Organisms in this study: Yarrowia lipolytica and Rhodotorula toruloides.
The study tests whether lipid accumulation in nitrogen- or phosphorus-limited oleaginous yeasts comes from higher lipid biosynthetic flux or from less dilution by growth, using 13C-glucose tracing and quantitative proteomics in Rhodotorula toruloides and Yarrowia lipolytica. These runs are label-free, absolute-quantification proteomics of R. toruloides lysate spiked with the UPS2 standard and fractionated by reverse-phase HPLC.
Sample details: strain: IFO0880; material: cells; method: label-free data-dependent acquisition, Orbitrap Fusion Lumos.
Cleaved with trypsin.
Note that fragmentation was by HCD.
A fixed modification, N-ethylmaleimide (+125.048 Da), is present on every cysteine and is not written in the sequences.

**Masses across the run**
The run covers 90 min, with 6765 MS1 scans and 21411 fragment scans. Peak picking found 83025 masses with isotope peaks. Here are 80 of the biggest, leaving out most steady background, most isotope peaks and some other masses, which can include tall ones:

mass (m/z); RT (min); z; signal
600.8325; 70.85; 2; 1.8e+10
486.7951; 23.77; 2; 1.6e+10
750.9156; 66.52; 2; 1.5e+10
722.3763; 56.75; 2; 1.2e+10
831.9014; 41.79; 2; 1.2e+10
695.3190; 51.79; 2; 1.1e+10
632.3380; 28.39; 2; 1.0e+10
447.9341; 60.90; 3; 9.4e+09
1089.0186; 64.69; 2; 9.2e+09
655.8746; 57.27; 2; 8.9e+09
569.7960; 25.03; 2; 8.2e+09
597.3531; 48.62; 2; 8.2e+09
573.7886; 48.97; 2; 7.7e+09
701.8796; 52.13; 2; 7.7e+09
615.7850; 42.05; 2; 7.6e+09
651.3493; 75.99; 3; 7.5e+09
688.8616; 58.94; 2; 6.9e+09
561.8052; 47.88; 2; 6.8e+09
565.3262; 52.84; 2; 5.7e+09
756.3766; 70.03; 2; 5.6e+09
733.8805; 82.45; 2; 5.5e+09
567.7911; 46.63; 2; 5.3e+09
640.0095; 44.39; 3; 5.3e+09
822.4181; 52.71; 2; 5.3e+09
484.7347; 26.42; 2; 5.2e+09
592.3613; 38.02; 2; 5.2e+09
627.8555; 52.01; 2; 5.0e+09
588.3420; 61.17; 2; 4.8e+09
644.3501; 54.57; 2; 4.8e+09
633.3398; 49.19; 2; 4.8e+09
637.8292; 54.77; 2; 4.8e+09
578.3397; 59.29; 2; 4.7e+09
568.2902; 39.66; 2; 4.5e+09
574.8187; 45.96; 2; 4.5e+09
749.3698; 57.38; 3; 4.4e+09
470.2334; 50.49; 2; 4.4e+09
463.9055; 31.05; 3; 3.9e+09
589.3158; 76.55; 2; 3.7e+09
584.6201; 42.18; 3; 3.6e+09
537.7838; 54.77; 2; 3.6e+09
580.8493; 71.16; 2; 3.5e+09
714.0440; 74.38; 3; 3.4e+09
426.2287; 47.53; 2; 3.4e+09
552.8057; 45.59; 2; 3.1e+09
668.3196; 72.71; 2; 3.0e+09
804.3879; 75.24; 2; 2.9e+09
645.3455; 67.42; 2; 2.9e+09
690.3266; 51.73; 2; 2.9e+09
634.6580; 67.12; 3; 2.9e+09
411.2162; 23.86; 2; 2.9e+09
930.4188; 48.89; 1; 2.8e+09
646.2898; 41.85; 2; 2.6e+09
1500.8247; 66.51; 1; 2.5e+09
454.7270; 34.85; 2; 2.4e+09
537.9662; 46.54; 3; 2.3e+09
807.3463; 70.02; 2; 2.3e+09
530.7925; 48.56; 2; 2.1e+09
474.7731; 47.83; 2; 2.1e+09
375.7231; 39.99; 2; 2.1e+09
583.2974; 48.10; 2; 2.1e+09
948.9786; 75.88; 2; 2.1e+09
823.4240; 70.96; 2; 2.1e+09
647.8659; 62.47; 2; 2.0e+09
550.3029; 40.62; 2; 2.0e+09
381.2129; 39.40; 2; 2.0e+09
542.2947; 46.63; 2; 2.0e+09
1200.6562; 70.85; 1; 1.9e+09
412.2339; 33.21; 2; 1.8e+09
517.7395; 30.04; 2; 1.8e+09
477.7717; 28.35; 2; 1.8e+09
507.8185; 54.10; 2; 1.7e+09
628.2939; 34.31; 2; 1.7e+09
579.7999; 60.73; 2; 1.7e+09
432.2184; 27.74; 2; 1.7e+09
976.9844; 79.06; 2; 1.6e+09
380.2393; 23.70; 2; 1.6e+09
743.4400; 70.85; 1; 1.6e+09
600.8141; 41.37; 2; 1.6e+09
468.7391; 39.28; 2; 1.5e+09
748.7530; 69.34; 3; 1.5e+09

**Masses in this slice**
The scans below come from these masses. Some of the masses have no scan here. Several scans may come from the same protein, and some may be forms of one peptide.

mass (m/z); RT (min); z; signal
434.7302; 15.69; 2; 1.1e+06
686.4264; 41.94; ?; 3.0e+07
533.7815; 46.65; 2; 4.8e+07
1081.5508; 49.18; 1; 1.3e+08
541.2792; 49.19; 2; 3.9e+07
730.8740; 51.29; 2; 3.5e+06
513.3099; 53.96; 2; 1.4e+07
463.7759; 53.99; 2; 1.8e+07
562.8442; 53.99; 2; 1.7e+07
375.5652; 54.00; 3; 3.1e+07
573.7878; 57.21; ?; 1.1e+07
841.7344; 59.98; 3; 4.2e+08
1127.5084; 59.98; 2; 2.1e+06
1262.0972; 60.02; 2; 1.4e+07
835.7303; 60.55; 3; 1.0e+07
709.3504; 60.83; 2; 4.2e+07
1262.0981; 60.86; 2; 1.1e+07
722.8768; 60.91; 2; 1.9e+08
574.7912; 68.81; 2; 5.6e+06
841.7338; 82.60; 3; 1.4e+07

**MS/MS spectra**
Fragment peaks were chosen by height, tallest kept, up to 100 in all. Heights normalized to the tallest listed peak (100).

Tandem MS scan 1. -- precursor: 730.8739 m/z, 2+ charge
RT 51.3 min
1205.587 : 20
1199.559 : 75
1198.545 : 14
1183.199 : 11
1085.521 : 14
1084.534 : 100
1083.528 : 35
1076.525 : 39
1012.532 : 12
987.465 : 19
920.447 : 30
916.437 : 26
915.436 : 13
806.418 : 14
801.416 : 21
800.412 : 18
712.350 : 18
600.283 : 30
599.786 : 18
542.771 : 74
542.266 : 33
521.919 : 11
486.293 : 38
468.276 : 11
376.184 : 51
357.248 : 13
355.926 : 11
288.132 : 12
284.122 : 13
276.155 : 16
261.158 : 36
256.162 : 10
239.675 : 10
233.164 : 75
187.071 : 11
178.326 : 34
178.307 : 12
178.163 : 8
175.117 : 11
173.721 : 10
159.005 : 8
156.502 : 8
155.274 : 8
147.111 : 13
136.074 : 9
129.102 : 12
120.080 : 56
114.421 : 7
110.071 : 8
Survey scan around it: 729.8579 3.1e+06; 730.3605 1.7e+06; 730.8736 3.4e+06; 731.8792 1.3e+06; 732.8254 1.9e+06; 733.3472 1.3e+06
Top candidate: AAIEGVNGM(ox)LLNDK, confident
Source protein: Polyadenylate-binding protein (AAT19DRAFT_14549, A0A2T0A8G4)
Assignments: [(376.184, "y(3)"), (1076.525, "y(10)"), (920.447, "y(8)"), (1205.587, "y(11)"), (712.350, "b(8)"), (806.418, "y(7)"), (147.111, "y(1)"), (1012.532, "y(10)-CH4SO"), (129.102, "y(1)-H2O"), (256.162, "b(3)")]

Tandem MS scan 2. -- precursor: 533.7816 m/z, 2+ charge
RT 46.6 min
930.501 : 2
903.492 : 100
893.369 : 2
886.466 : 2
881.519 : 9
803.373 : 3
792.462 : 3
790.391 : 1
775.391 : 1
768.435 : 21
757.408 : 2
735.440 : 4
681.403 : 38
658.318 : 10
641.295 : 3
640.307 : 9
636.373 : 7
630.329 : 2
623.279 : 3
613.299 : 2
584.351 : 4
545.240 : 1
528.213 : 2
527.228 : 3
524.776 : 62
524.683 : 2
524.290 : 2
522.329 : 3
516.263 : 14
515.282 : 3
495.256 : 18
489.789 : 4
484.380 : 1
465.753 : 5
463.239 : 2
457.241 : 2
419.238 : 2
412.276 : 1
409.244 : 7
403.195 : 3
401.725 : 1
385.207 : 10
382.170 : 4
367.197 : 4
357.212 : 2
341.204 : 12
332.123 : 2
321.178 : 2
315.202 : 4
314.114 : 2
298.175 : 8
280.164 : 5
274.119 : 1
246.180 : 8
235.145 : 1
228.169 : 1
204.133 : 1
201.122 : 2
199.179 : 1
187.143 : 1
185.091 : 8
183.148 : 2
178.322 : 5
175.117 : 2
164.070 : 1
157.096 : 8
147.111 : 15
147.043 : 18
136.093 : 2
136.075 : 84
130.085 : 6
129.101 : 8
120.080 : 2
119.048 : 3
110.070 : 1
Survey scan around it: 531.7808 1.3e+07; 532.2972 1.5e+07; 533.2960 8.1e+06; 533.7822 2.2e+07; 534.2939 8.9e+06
Top candidate: YQ(-nh3)GVNLYVK, leaning
Source protein: Polyadenylate-binding protein (AAT19DRAFT_14549, A0A2T0A8G4), if the peptide is right
Assignments: [(903.492, "y(8)"), (136.075, "imm(Y)"), (524.776, "precursor-H2O^2"), (147.111, "y(1)"), (658.318, "b(6)"), (640.307, "b(6)-H2O"), (129.101, "y(1)-H2O"), (157.096, "int(GV)"), (246.180, "y(2)"), (409.244, "y(3)"), (636.373, "y(5)"), (130.085, "y(1)-NH3"), (382.170, "int(Q(-nh3)GVN)"), (735.440, "y(6)"), (527.228, "b(5)-H2O"), (803.373, "b(7)-H2O"), (522.329, "y(4)"), (641.295, "b(6)-NH3"), (792.462, "y(7)"), (314.114, "b(3)-H2O"), (528.213, "b(5)-NH3"), (886.466, "y(8)-NH3"), (332.123, "b(3)"), (228.169, "y(2)-H2O"), (545.240, "b(5)")]

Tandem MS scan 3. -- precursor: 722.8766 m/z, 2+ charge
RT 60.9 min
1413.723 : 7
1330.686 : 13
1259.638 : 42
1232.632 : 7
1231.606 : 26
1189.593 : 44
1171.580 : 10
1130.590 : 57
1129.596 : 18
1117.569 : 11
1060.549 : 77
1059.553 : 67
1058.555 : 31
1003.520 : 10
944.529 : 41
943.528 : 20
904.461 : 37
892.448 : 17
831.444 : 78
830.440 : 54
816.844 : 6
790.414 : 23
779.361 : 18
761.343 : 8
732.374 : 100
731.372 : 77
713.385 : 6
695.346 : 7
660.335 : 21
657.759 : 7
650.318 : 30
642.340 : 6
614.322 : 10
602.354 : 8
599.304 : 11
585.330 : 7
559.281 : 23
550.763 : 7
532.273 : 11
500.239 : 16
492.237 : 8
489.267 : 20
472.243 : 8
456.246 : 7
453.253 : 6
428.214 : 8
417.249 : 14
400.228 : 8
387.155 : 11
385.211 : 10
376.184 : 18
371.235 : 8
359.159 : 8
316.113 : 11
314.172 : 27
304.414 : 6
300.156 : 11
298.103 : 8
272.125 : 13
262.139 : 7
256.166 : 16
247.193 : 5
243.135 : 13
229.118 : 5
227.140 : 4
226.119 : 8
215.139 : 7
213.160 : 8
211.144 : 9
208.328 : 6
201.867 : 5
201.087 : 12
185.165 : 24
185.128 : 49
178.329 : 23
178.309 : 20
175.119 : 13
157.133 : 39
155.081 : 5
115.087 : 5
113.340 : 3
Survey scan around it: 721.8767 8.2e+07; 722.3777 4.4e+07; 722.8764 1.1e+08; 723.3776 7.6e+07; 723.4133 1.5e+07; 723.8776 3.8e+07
Relative to scan 1, this peptide measures about 15.99 Da lighter. Shared peaks include scan 1's b(3) and y(3). Moved by the same mass: that scan's y(7) to 790.414, y(8) to 904.461, y(10) to 1060.549, y(11) to 1189.593.
Top candidate: AAIEGVNGMLLNDK, confident
Source protein: Polyadenylate-binding protein (AAT19DRAFT_14549, A0A2T0A8G4)
Assignments: [(1060.549, "y(10)"), (1189.593, "y(11)"), (904.461, "y(8)"), (790.414, "y(7)"), (489.267, "y(4)"), (376.184, "y(3)"), (256.166, "b(3)"), (300.156, "int(IEG)"), (1003.520, "y(9)"), (1171.580, "y(11)-H2O"), (385.211, "b(4)"), (602.354, "y(5)"), (472.243, "y(4)-NH3"), (359.159, "y(3)-NH3"), (262.139, "y(2)"), (585.330, "y(5)-NH3"), (695.346, "b(8)-NH3"), (456.246, "int(LLND)"), (115.087, "a(2)")]
Probable co-eluting peptide: LAEADLVAQDLER/2 at m/z 721.88, with y(1) 175.119, b(2) 185.128, b(3) 314.172, y(3) 417.249, b(5) 500.239, y(4) 532.273, y(5) 660.335, y(6) 731.372, y(7) 830.440, y(8) 943.528, y(9) 1058.555, y(10) 1129.596

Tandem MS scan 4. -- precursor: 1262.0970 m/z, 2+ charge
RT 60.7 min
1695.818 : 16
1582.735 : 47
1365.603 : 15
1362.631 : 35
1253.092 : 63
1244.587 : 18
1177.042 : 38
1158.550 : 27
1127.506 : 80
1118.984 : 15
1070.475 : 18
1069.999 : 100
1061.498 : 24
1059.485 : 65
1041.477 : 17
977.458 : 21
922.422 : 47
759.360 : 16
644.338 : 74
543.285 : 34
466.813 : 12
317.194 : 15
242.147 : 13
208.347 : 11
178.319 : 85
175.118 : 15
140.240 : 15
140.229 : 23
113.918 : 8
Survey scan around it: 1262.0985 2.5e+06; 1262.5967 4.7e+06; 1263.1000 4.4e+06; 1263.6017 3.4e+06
Top candidate: VAVDGQGNSLGYGFVHYDTPEAAR, confident
Source protein: Polyadenylate-binding protein (AAT19DRAFT_14549, A0A2T0A8G4)
Assignments: [(1069.999, "y(20)^2"), (1127.506, "y(21)^2"), (644.338, "y(6)"), (1059.485, "y(9)"), (1253.092, "precursor-H2O^2"), (922.422, "y(8)"), (1582.735, "y(14)"), (1177.042, "y(22)^2"), (1362.631, "y(12)"), (543.285, "y(5)"), (1158.550, "y(10)"), (1061.498, "y(20)-NH3^2"), (977.458, "y(18)^2"), (1041.477, "y(19)^2"), (1695.818, "y(15)"), (759.360, "y(7)"), (317.194, "y(3)"), (1118.984, "y(21)-NH3^2"), (175.118, "y(1)")]

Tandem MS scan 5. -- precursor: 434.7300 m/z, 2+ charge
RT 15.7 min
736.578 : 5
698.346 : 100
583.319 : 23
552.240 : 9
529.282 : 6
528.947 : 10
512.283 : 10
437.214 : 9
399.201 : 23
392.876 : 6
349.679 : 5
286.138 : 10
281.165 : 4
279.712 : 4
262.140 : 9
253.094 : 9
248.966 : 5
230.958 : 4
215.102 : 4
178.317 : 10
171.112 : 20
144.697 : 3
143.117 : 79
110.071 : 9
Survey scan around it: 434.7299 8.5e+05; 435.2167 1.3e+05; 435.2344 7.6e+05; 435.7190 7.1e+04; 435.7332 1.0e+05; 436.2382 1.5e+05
Top candidate: AVDALHDK, fairly confident
Source protein: Polyadenylate-binding protein (AAT19DRAFT_14549, A0A2T0A8G4)
Assignments: [(698.346, "y(6)"), (143.117, "a(2)"), (399.201, "y(3)"), (583.319, "y(5)"), (171.112, "b(2)"), (512.283, "y(4)"), (286.138, "b(3)"), (262.140, "y(2)"), (110.071, "imm(H)"), (253.094, "int(HD)"), (437.214, "int(DALH)"), (349.679, "y(6)^2"), (215.102, "int(VD)")]

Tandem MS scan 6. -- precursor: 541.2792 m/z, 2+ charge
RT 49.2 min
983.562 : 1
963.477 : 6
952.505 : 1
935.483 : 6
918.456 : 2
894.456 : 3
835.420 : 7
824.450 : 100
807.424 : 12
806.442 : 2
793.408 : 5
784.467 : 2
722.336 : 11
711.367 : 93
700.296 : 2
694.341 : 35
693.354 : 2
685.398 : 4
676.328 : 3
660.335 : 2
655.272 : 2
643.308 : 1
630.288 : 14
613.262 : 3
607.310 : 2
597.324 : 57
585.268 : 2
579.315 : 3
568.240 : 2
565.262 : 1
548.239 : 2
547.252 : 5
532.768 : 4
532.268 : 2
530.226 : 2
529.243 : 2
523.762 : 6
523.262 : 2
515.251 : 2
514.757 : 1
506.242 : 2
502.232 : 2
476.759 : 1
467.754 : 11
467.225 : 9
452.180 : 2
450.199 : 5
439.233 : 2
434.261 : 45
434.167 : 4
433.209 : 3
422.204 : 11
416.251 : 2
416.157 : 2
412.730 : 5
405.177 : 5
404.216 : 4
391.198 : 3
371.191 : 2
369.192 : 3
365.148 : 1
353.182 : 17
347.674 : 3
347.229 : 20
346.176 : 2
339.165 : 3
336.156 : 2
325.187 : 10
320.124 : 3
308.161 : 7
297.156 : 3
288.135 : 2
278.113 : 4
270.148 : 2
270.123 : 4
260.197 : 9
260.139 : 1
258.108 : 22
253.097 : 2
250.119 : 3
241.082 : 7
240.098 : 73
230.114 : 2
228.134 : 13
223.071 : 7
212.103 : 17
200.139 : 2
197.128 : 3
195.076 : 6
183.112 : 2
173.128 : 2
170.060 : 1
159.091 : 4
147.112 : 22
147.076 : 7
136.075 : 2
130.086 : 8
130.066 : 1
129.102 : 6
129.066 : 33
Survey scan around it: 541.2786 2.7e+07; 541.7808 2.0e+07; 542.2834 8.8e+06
Top candidate: EQLNYSSIK, confident
Source protein: Polyadenylate-binding protein (AAT19DRAFT_14549, A0A2T0A8G4)
Assignments: [(824.450, "y(7)"), (711.367, "y(6)"), (240.098, "b(2)-H2O"), (597.324, "y(5)"), (434.261, "y(4)"), (694.341, "y(6)-NH3"), (258.108, "b(2)"), (147.112, "y(1)"), (347.229, "y(3)"), (353.182, "b(3)-H2O"), (630.288, "b(5)-H2O"), (228.134, "int(LN)"), (807.424, "y(7)-NH3"), (467.754, "y(8)-H2O^2"), (467.225, "b(4)-H2O"), (260.197, "y(2)"), (130.086, "y(1)-NH3"), (241.082, "b(2)-NH3"), (935.483, "y(8)-NH3"), (129.102, "y(1)-H2O"), (412.730, "y(7)^2"), (278.113, "int(NY)"), (404.216, "y(7)-NH3^2"), (532.768, "precursor-NH3^2"), (347.674, "y(6)-NH3^2"), (579.315, "y(5)-H2O"), (250.119, "int(NY-CO)"), (391.198, "int(LNY)"), (136.075, "imm(Y)"), (416.251, "y(4)-H2O"), (693.354, "y(6)-H2O"), (806.442, "y(7)-H2O"), (371.191, "b(3)"), (200.139, "int(LN-CO)"), (230.114, "a(2)"), (452.180, "int(NYSS)"), (952.505, "y(8)"), (365.148, "int(NYS)"), (476.759, "y(8)^2")]

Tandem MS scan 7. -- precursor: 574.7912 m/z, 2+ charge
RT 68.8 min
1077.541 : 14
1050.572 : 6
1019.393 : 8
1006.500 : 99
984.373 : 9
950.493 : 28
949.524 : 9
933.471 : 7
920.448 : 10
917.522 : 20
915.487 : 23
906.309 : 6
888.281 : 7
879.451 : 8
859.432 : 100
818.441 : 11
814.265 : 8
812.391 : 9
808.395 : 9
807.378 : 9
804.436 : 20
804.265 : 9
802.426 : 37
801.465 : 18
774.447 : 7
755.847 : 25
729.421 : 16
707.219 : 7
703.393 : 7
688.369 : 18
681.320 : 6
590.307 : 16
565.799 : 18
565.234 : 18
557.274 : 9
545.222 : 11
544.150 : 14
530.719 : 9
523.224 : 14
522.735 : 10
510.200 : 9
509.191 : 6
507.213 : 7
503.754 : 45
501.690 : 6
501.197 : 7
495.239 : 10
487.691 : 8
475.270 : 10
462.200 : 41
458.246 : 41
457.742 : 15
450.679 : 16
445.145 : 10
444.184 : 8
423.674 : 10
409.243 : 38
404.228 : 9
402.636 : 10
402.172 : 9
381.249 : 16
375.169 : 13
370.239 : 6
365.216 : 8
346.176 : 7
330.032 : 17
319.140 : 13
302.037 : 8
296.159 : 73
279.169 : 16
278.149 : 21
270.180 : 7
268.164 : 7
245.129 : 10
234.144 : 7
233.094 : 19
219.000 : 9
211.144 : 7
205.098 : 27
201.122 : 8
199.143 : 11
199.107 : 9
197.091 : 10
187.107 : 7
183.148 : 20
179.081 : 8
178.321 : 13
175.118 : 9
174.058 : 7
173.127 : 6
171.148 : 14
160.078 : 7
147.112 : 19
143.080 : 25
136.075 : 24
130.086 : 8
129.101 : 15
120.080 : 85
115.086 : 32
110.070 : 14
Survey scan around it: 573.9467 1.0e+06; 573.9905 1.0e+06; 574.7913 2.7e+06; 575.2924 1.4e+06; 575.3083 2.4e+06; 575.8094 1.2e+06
Top candidate: AAFGNILSCK, confident
Source protein: Polyadenylate-binding protein (AAT19DRAFT_14549, A0A2T0A8G4)
Assignments: [(859.432, "y(7)"), (1006.500, "y(8)"), (120.080, "imm(F)"), (503.754, "y(8)^2"), (462.200, "y(3)"), (115.086, "a(2)"), (143.080, "b(2)"), (147.112, "y(1)"), (688.369, "y(5)"), (129.101, "y(1)-H2O"), (1077.541, "y(9)"), (375.169, "y(2)"), (319.140, "int(FGN)"), (495.239, "y(8)-NH3^2"), (557.274, "b(6)-NH3"), (130.086, "y(1)-NH3"), (444.184, "b(5)-NH3")]

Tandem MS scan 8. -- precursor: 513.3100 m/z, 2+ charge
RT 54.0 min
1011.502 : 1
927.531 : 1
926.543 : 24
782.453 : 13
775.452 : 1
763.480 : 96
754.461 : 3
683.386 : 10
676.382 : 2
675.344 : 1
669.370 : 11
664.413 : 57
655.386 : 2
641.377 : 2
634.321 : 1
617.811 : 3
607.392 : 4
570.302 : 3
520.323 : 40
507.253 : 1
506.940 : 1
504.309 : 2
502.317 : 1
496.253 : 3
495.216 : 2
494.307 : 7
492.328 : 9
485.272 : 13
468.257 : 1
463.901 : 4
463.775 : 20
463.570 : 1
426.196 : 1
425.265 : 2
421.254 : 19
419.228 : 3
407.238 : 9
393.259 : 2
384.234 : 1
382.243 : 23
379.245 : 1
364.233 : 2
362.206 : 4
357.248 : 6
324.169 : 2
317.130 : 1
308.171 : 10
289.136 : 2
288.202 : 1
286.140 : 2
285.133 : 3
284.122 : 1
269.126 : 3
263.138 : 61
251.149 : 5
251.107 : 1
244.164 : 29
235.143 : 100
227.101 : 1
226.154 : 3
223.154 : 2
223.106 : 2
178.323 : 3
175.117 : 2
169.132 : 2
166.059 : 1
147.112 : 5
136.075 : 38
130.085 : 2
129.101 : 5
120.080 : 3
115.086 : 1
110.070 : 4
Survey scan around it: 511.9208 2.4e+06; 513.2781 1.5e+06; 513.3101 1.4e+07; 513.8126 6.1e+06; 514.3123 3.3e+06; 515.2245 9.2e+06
Top candidate: VYVGIHIPK, confident
Source protein: Polyadenylate-binding protein (AAT19DRAFT_14549, A0A2T0A8G4)
Assignments: [(235.143, "a(2)"), (763.480, "y(7)"), (263.138, "b(2)"), (664.413, "y(6)"), (136.075, "imm(Y)"), (244.164, "y(2)"), (926.543, "y(8)"), (382.243, "y(7)^2"), (463.775, "y(8)^2"), (421.254, "int(GIHI)"), (782.453, "b(7)"), (669.370, "b(6)"), (308.171, "int(GIH)"), (407.238, "int(VGIH)"), (494.307, "y(4)"), (357.248, "y(3)"), (251.149, "int(IH)"), (129.101, "y(1)-H2O"), (147.112, "y(1)"), (607.392, "y(5)"), (110.070, "imm(H)"), (362.206, "b(3)"), (226.154, "y(2)-H2O"), (419.228, "b(4)"), (754.461, "a(7)"), (364.233, "int(IHI)"), (641.377, "a(6)"), (223.154, "int(IH-CO)"), (130.085, "y(1)-NH3")]

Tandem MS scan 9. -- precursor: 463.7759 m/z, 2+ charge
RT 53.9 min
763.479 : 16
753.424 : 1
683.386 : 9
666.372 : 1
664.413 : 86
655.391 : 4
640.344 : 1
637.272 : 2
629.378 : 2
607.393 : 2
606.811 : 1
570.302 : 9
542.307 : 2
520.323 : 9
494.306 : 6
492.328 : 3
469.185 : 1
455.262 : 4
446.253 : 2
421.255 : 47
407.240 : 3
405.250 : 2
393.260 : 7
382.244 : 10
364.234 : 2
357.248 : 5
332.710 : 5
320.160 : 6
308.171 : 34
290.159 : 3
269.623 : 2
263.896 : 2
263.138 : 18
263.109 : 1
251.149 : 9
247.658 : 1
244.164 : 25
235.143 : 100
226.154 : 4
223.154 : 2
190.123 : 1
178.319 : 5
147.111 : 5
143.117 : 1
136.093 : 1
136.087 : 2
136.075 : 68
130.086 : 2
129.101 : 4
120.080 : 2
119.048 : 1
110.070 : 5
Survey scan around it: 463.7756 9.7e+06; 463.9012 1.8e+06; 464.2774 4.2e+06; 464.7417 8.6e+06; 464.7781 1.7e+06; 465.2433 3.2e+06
Against scan 8, the neutral mass is about 99.07 Da lighter. The two peak together, so the shorter may have broken off the longer in the ion source. The peaks in common include scan 8's y(1), y(2), y(3), y(4), y(5), y(6), y(7) and y(7)^2. Shifted by that mass: scan 8's b(3) to 263.138 (b(2) here), b(4) to 320.160 (b(3) here), b(6) to 570.302 (b(5) here), b(7) to 683.386 (b(6) here).
Top candidate: YVGIHIPK, confident
Source protein: Polyadenylate-binding protein (AAT19DRAFT_14549, A0A2T0A8G4)
Assignments: [(235.143, "a(2)"), (664.413, "y(6)"), (136.075, "imm(Y)"), (421.255, "int(GIHI)"), (308.171, "int(GIH)"), (244.164, "y(2)"), (263.138, "b(2)"), (763.479, "y(7)"), (382.244, "y(7)^2"), (251.149, "int(IH)"), (570.302, "b(5)"), (683.386, "b(6)"), (494.306, "y(4)"), (320.160, "b(3)"), (357.248, "y(3)"), (332.710, "y(6)^2"), (147.111, "y(1)"), (110.070, "imm(H)"), (226.154, "y(2)-H2O"), (655.391, "a(6)"), (455.262, "precursor-NH3^2"), (129.101, "y(1)-H2O"), (407.240, "int(VGIH)"), (607.393, "y(5)"), (223.154, "int(IH-CO)"), (364.234, "int(IHI)"), (542.307, "a(5)"), (130.086, "y(1)-NH3"), (247.658, "y(4)^2")]

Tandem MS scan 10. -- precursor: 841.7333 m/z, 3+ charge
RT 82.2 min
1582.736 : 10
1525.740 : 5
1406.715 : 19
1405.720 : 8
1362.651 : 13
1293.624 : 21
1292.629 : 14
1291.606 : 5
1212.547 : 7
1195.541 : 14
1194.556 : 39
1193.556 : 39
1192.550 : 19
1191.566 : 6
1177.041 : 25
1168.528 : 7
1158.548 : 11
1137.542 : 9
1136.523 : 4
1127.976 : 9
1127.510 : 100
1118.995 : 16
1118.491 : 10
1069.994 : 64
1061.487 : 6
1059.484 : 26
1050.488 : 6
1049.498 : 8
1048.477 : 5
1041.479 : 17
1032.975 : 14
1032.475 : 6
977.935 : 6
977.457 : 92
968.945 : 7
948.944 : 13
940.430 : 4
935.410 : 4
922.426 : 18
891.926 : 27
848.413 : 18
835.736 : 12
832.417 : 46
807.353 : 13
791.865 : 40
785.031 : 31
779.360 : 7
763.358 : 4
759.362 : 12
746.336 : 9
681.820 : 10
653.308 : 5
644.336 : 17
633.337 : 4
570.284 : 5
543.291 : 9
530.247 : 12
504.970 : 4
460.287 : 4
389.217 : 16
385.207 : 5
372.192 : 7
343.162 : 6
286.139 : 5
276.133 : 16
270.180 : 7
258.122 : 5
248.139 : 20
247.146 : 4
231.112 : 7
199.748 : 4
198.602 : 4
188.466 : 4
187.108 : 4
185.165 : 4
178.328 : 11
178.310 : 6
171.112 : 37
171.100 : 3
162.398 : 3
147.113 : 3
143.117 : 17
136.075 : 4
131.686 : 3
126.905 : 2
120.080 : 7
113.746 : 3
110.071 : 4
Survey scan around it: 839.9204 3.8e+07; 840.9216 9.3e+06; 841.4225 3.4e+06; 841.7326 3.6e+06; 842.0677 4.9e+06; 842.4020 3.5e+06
The same neutral mass as scan 4, in a different charge state, but 22 min later. Shared peaks include scan 4's y(10), y(12), y(14), y(18)^2, y(19)^2, y(20)^2, y(21)^2 and y(22)^2.
Top candidate: VAVDGQGNSLGYGFVHYDTPEAAR, confident
Source protein: Polyadenylate-binding protein (AAT19DRAFT_14549, A0A2T0A8G4)
Assignments: [(1127.510, "y(21)^2"), (977.457, "y(18)^2"), (1069.994, "y(20)^2"), (791.865, "y(14)^2"), (171.112, "b(2)"), (785.031, "y(22)^3"), (891.926, "y(16)^2"), (1059.484, "y(9)"), (1177.041, "y(22)^2"), (922.426, "y(8)"), (848.413, "y(15)^2"), (143.117, "a(2)"), (644.336, "y(6)"), (1041.479, "y(19)^2"), (1118.995, "y(21)-NH3^2"), (1032.975, "y(19)-NH3^2"), (1362.651, "y(12)"), (948.944, "y(17)^2"), (835.736, "precursor-H2O^3"), (759.362, "y(7)"), (530.247, "y(9)^2"), (1158.548, "y(10)"), (681.820, "y(12)^2"), (1582.736, "y(14)"), (1118.491, "y(21)-H2O^2"), (543.291, "y(5)"), (1212.547, "y(23)^2"), (270.180, "b(3)"), (968.945, "y(18)-NH3^2"), (120.080, "imm(F)"), (1168.528, "y(22)-NH3^2"), (1032.475, "y(19)-H2O^2"), (1061.487, "y(20)-NH3^2"), (343.162, "int(AVDG)"), (653.308, "y(11)^2"), (385.207, "b(4)"), (286.139, "int(AVD)"), (570.284, "b(6)"), (763.358, "y(13)^2"), (940.430, "b(18)^2"), (136.075, "imm(Y)"), (110.071, "imm(H)")]

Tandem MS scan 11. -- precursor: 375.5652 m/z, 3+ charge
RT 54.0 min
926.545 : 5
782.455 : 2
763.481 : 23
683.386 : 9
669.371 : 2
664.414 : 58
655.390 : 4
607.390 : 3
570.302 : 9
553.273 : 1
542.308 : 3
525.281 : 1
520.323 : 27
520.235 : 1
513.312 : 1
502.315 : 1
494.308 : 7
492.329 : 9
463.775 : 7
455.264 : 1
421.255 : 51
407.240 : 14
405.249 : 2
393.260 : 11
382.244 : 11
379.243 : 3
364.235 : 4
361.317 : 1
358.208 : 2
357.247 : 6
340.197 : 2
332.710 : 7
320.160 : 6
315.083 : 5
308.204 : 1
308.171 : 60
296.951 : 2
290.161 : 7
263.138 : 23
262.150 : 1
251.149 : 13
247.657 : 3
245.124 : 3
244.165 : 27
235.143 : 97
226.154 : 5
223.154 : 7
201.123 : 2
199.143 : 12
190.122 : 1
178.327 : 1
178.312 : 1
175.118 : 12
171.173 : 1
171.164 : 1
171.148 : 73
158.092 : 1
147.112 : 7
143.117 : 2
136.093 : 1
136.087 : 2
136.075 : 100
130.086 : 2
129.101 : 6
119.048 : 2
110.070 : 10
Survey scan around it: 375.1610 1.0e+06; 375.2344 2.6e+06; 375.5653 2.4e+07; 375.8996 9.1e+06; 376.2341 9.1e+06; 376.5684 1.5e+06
Compared with scan 8, this peptide measures about 99.07 Da heavier. The peaks in common include scan 8's y(3), y(4), y(5), y(6), y(7), y(7)^2, y(8) and y(8)^2.
Top candidate: VVYVGIHIPK, confident
Source protein: Polyadenylate-binding protein (AAT19DRAFT_14549, A0A2T0A8G4)
Assignments: [(136.075, "imm(Y)"), (235.143, "int(VY-CO)"), (171.148, "a(2)"), (308.171, "int(GIH)"), (664.414, "y(6)"), (421.255, "int(GIHI)"), (244.165, "y(2)"), (763.481, "y(7)"), (263.138, "int(VY)"), (407.240, "int(VGIH)"), (251.149, "int(IH)"), (199.143, "b(2)"), (382.244, "y(7)^2"), (110.070, "imm(H)"), (147.112, "y(1)"), (332.710, "y(6)^2"), (463.775, "y(8)^2"), (223.154, "int(IH-CO)"), (494.308, "y(4)"), (320.160, "int(YVG)"), (129.101, "y(1)-H2O"), (357.247, "y(3)"), (226.154, "y(2)-H2O"), (926.545, "y(8)"), (364.235, "int(IHI)"), (247.657, "y(4)^2"), (607.390, "y(5)"), (130.086, "y(1)-NH3"), (513.312, "y(9)^2"), (455.264, "y(8)-NH3^2")]

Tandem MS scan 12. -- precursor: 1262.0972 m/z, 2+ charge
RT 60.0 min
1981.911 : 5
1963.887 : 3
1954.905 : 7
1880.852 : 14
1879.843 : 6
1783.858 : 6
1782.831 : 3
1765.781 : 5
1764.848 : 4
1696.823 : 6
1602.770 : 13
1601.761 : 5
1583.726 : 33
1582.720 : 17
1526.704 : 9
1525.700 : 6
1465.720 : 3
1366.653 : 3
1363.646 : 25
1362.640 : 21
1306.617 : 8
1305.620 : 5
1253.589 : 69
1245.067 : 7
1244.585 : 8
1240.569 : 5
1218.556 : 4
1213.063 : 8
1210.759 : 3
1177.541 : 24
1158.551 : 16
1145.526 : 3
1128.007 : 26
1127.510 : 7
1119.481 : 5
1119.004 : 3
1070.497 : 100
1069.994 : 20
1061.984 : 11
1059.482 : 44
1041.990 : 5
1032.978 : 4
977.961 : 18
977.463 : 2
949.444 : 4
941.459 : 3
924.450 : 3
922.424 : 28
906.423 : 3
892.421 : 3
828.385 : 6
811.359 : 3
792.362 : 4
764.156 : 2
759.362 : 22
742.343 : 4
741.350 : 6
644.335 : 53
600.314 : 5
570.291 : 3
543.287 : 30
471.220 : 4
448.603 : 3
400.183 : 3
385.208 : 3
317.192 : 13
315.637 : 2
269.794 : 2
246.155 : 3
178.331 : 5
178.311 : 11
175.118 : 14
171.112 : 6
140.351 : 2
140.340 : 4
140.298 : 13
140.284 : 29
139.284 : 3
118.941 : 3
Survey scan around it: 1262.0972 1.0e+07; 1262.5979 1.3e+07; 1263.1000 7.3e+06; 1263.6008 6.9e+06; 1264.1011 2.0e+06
The same precursor as scan 4. Recurring here: scan 4's y(8), y(9), y(10), y(12), y(14), y(18)^2, y(20)^2 and y(21)^2.
Top candidate: VAVDGQGNSLGYGFVHYDTPEAAR, confident
Source protein: Polyadenylate-binding protein (AAT19DRAFT_14549, A0A2T0A8G4)
Assignments: [(1253.589, "precursor-NH3^2"), (644.335, "y(6)"), (1059.482, "y(9)"), (543.287, "y(5)"), (922.424, "y(8)"), (1363.646, "y(12) 13C"), (759.362, "y(7)"), (1362.640, "y(12)"), (1069.994, "y(20)^2"), (1582.720, "y(14)"), (1158.551, "y(10)"), (1880.852, "b(18) 13C"), (175.118, "y(1)"), (317.192, "y(3)"), (1526.704, "y(13) 13C"), (1306.617, "y(11) 13C"), (1127.510, "y(21)^2"), (1879.843, "b(18)"), (828.385, "b(9)"), (1525.700, "y(13)"), (741.350, "b(8)"), (171.112, "b(2)"), (1601.761, "b(16)"), (1305.620, "y(11)"), (1032.978, "y(19)-NH3^2"), (1782.831, "y(16)"), (1963.887, "b(19)-NH3"), (570.291, "b(6)"), (246.155, "y(2)"), (400.183, "int(VDGQ)"), (1119.004, "y(21)-NH3^2"), (385.208, "b(4)"), (811.359, "b(9)-NH3"), (941.459, "b(10)"), (977.463, "y(18)^2")]

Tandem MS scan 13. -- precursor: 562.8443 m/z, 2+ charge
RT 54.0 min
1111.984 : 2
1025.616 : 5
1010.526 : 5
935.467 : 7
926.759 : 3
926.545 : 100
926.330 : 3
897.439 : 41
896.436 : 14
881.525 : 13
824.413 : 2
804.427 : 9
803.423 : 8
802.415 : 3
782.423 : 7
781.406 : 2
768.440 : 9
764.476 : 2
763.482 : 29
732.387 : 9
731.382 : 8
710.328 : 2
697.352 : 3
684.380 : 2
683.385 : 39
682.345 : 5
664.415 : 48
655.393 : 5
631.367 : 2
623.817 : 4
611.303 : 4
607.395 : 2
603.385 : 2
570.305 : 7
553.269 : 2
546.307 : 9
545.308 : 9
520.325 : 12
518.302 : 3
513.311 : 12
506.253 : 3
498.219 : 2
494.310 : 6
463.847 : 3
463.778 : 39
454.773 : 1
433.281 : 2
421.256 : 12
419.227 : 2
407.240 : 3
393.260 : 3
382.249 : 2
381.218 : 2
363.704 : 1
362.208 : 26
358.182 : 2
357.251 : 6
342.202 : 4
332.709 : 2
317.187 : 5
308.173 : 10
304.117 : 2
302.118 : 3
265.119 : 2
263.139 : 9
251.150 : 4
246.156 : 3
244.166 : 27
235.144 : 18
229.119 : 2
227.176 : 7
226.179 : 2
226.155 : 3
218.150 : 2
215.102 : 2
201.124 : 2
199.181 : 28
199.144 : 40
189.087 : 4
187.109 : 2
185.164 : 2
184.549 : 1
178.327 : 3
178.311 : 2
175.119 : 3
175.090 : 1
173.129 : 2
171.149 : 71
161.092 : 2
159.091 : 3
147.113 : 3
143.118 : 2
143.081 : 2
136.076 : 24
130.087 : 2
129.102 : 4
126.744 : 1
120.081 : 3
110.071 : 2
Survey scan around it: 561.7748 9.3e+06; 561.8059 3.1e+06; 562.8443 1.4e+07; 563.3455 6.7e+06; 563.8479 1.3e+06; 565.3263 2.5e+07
The same neutral mass as scan 11, at another charge and at about the same time. The peaks in common include that scan's y(5), y(6), y(6)^2, y(7), y(7)^2, y(8), y(8)^2 and y(9)^2.
Top candidate: VVYVGIHIPK, confident
Source protein: Polyadenylate-binding protein (AAT19DRAFT_14549, A0A2T0A8G4)
Assignments: [(926.545, "y(8)"), (171.149, "a(2)"), (664.415, "y(6)"), (199.144, "b(2)"), (463.778, "y(8)^2"), (763.482, "y(7)"), (244.166, "y(2)"), (362.208, "b(3)"), (136.076, "imm(Y)"), (235.144, "int(VY-CO)"), (881.525, "b(8)"), (421.256, "int(GIHI)"), (513.311, "y(9)^2"), (308.173, "int(GIH)"), (263.139, "int(VY)"), (768.440, "b(7)"), (357.251, "y(3)"), (494.310, "y(4)"), (1025.616, "y(9)"), (129.102, "y(1)-H2O"), (251.150, "int(IH)"), (147.113, "y(1)"), (226.155, "y(2)-H2O"), (518.302, "b(5)"), (407.240, "int(VGIH)"), (419.227, "int(VYVG)"), (332.709, "y(6)^2"), (607.395, "y(5)"), (382.249, "y(7)^2"), (110.071, "imm(H)"), (130.087, "y(1)-NH3")]

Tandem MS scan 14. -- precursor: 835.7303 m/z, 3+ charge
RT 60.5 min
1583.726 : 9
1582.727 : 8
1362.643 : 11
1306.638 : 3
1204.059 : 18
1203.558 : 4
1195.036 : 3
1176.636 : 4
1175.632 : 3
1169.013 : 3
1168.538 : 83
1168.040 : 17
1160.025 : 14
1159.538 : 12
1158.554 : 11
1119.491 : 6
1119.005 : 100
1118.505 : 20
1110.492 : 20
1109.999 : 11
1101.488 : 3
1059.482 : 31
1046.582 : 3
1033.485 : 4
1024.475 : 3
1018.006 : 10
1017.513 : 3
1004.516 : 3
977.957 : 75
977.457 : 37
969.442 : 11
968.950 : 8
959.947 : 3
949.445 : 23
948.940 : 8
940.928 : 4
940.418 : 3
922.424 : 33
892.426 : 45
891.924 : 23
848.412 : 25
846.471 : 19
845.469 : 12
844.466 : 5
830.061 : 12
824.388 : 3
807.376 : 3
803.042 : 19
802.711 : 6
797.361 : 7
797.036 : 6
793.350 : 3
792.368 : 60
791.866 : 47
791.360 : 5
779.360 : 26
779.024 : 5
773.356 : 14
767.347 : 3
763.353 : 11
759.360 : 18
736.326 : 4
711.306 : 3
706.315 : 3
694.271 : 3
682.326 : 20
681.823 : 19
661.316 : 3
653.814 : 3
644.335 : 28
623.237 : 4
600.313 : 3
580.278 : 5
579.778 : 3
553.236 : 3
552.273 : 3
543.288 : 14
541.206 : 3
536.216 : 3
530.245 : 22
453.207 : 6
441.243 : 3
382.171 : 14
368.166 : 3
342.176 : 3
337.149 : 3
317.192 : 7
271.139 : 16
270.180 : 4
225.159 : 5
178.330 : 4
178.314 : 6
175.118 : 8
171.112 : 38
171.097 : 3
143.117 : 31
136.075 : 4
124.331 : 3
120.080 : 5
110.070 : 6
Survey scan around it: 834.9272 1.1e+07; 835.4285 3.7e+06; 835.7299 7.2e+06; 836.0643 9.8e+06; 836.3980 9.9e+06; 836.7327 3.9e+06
Compared with scan 10, this peptide measures about 18.01 Da lighter. Recurring here: scan 10's y(12)^2, y(13)^2, y(14), y(14)^2, y(15)^2, y(16)^2, y(17)^2 and y(18)^2. Moved by the same mass, divided by the ion's charge: scan 10's b(6) to 552.273, y(21)^2 to 1118.505, y(22)^2 to 1168.040, y(22)^3 to 779.024, y(23)^2 to 1203.558.
Top candidate: VAVD(-h2o)GQGNSLGYGFVHYDTPEAAR, fairly confident
Source protein: Polyadenylate-binding protein (AAT19DRAFT_14549, A0A2T0A8G4)
Assignments: [(977.957, "y(18)^2 13C"), (792.368, "y(14)^2 13C"), (791.866, "y(14)^2"), (892.426, "y(16)^2 13C"), (171.112, "b(2)"), (977.457, "y(18)^2"), (922.424, "y(8)"), (143.117, "a(2)"), (1059.482, "y(9)"), (644.335, "y(6)"), (848.412, "y(15)^2"), (891.924, "y(16)^2"), (530.245, "y(9)^2"), (1118.505, "y(21)^2"), (682.326, "y(12)^2 13C"), (1110.492, "y(21)-NH3^2 13C"), (681.823, "y(12)^2"), (759.360, "y(7)"), (1168.040, "y(22)^2"), (382.171, "int(VD(-h2o)GQ)"), (543.288, "y(5)"), (830.061, "precursor-NH3^3"), (1362.643, "y(12)"), (1158.554, "y(10)"), (1109.999, "y(21)-NH3^2"), (763.353, "y(13)^2"), (1583.726, "y(14) 13C"), (968.950, "y(18)-NH3^2"), (948.940, "y(17)^2"), (1582.727, "y(14)"), (175.118, "y(1)"), (317.192, "y(3)"), (453.207, "y(8)-NH3^2"), (110.070, "imm(H)"), (802.711, "y(23)^3"), (120.080, "imm(F)"), (779.024, "y(22)^3"), (136.075, "imm(Y)"), (1203.558, "y(23)^2"), (270.180, "b(3)"), (793.350, "b(9)-NH3"), (579.778, "y(10)^2"), (552.273, "b(6)"), (706.315, "b(8)-NH3"), (1195.036, "y(23)-NH3^2")]

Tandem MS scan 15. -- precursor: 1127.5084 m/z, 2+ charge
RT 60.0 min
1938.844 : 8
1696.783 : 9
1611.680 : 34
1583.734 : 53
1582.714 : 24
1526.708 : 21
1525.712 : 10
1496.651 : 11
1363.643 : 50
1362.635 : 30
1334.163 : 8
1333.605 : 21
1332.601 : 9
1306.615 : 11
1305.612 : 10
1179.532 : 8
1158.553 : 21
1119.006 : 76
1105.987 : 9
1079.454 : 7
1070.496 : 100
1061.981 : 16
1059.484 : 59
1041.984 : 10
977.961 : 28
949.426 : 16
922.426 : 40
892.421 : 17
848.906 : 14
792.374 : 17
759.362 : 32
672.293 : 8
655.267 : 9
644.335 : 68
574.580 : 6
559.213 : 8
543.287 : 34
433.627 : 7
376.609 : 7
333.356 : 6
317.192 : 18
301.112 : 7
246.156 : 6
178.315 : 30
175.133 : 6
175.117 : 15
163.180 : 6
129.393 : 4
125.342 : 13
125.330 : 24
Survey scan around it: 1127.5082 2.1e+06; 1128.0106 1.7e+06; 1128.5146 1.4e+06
Relative to scan 10, the neutral mass is about 269.18 Da lighter. Shared peaks include scan 10's y(5), y(6), y(7), y(8), y(9), y(10), y(12) and y(14). Shifted by that mass: scan 10's b(6) to 301.112 (b(3) here).
Top candidate: DGQGNSLGYGFVHYDTPEAAR, confident
Source protein: Polyadenylate-binding protein (AAT19DRAFT_14549, A0A2T0A8G4)
Assignments: [(1119.006, "precursor-NH3^2"), (644.335, "y(6)"), (1059.484, "y(9)"), (922.426, "y(8)"), (543.287, "y(5)"), (759.362, "y(7)"), (1362.635, "y(12)"), (1582.714, "y(14)"), (1158.553, "y(10)"), (317.192, "y(3)"), (175.117, "y(1)"), (1306.615, "y(11) 13C"), (1525.712, "y(13)"), (1305.612, "y(11)"), (655.267, "b(7)-NH3"), (1332.601, "b(13)"), (559.213, "b(6)"), (672.293, "b(7)"), (1079.454, "b(11)-NH3"), (301.112, "b(3)"), (246.156, "y(2)")]

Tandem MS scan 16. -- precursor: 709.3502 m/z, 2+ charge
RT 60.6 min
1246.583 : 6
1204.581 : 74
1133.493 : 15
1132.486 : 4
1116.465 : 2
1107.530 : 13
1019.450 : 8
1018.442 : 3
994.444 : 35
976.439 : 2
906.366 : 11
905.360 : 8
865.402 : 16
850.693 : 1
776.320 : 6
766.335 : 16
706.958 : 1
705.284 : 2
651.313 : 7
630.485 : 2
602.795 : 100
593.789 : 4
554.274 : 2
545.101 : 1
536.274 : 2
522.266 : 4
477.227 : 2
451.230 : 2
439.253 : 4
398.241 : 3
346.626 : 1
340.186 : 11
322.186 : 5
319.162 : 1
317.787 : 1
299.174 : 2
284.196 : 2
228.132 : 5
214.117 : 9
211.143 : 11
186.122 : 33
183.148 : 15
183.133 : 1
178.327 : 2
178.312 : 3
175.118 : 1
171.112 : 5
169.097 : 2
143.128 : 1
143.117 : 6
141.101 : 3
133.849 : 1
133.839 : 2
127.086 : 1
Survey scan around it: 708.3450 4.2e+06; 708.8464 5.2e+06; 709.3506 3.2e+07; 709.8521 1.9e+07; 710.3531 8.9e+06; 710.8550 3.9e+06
Top candidate: NVPLEVDEAEFR, confident
Source protein: Polyadenylate-binding protein (AAT19DRAFT_14549, A0A2T0A8G4)
Assignments: [(602.795, "y(10)^2"), (1204.581, "y(10)"), (994.444, "y(8)"), (186.122, "a(2)"), (865.402, "y(7)"), (766.335, "y(6)"), (183.148, "int(PL-CO)"), (1107.530, "y(9)"), (340.186, "int(PLE)"), (211.143, "int(PL)"), (214.117, "b(2)"), (651.313, "y(5)"), (322.186, "y(2)"), (439.253, "int(VPLE)"), (522.266, "y(4)"), (593.789, "y(10)-H2O^2"), (554.274, "y(9)^2"), (976.439, "y(8)-H2O"), (451.230, "y(3)"), (536.274, "b(5)-NH3"), (175.118, "y(1)")]
Probable co-eluting peptide: AVINLEACGTDGK/2 at m/z 708.34, with b(2) 171.112, b(3) 284.196, y(3) 319.162, b(4) 398.241, y(5) 477.227, y(6) 705.284, y(7) 776.320, y(8) 905.360, y(9) 1018.442, y(10) 1132.486

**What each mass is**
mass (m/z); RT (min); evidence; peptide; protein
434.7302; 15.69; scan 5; AVDALHDK; Polyadenylate-binding protein (A0A2T0A8G4)
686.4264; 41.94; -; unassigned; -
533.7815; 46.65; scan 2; YQ(-nh3)GVNLYVK (uncertain); Polyadenylate-binding protein (A0A2T0A8G4), if the peptide is right
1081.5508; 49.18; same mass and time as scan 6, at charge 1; EQLNYSSIK; Polyadenylate-binding protein (A0A2T0A8G4)
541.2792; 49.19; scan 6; EQLNYSSIK; Polyadenylate-binding protein (A0A2T0A8G4)
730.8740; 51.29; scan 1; AAIEGVNGM(ox)LLNDK; Polyadenylate-binding protein (A0A2T0A8G4)
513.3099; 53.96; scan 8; VYVGIHIPK; Polyadenylate-binding protein (A0A2T0A8G4)
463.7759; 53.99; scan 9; YVGIHIPK; Polyadenylate-binding protein (A0A2T0A8G4)
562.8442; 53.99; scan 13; VVYVGIHIPK; Polyadenylate-binding protein (A0A2T0A8G4)
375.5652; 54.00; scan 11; VVYVGIHIPK; Polyadenylate-binding protein (A0A2T0A8G4)
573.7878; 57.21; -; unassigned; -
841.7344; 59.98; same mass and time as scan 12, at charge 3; VAVDGQGNSLGYGFVHYDTPEAAR; Polyadenylate-binding protein (A0A2T0A8G4)
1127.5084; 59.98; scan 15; DGQGNSLGYGFVHYDTPEAAR; Polyadenylate-binding protein (A0A2T0A8G4)
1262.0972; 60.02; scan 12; VAVDGQGNSLGYGFVHYDTPEAAR; Polyadenylate-binding protein (A0A2T0A8G4)
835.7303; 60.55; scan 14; VAVD(-h2o)GQGNSLGYGFVHYDTPEAAR; Polyadenylate-binding protein (A0A2T0A8G4)
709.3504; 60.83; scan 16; NVPLEVDEAEFR; Polyadenylate-binding protein (A0A2T0A8G4)
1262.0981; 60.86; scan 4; VAVDGQGNSLGYGFVHYDTPEAAR; Polyadenylate-binding protein (A0A2T0A8G4)
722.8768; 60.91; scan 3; AAIEGVNGMLLNDK; Polyadenylate-binding protein (A0A2T0A8G4)
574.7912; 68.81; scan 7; AAFGNILSCK; Polyadenylate-binding protein (A0A2T0A8G4)
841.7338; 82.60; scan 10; VAVDGQGNSLGYGFVHYDTPEAAR; Polyadenylate-binding protein (A0A2T0A8G4)

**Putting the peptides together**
- Scans 1, 3, 4, 5, 6, 7, 8, 9, 10, 11, 12, 13, 14, 15 and 16: 10 peptides of Polyadenylate-binding protein (AAT19DRAFT_14549, A0A2T0A8G4). These scans cover residues 132-140, 182-239, 260-271 and 310-317 of its 715 residues. Scan 2 may belong here too.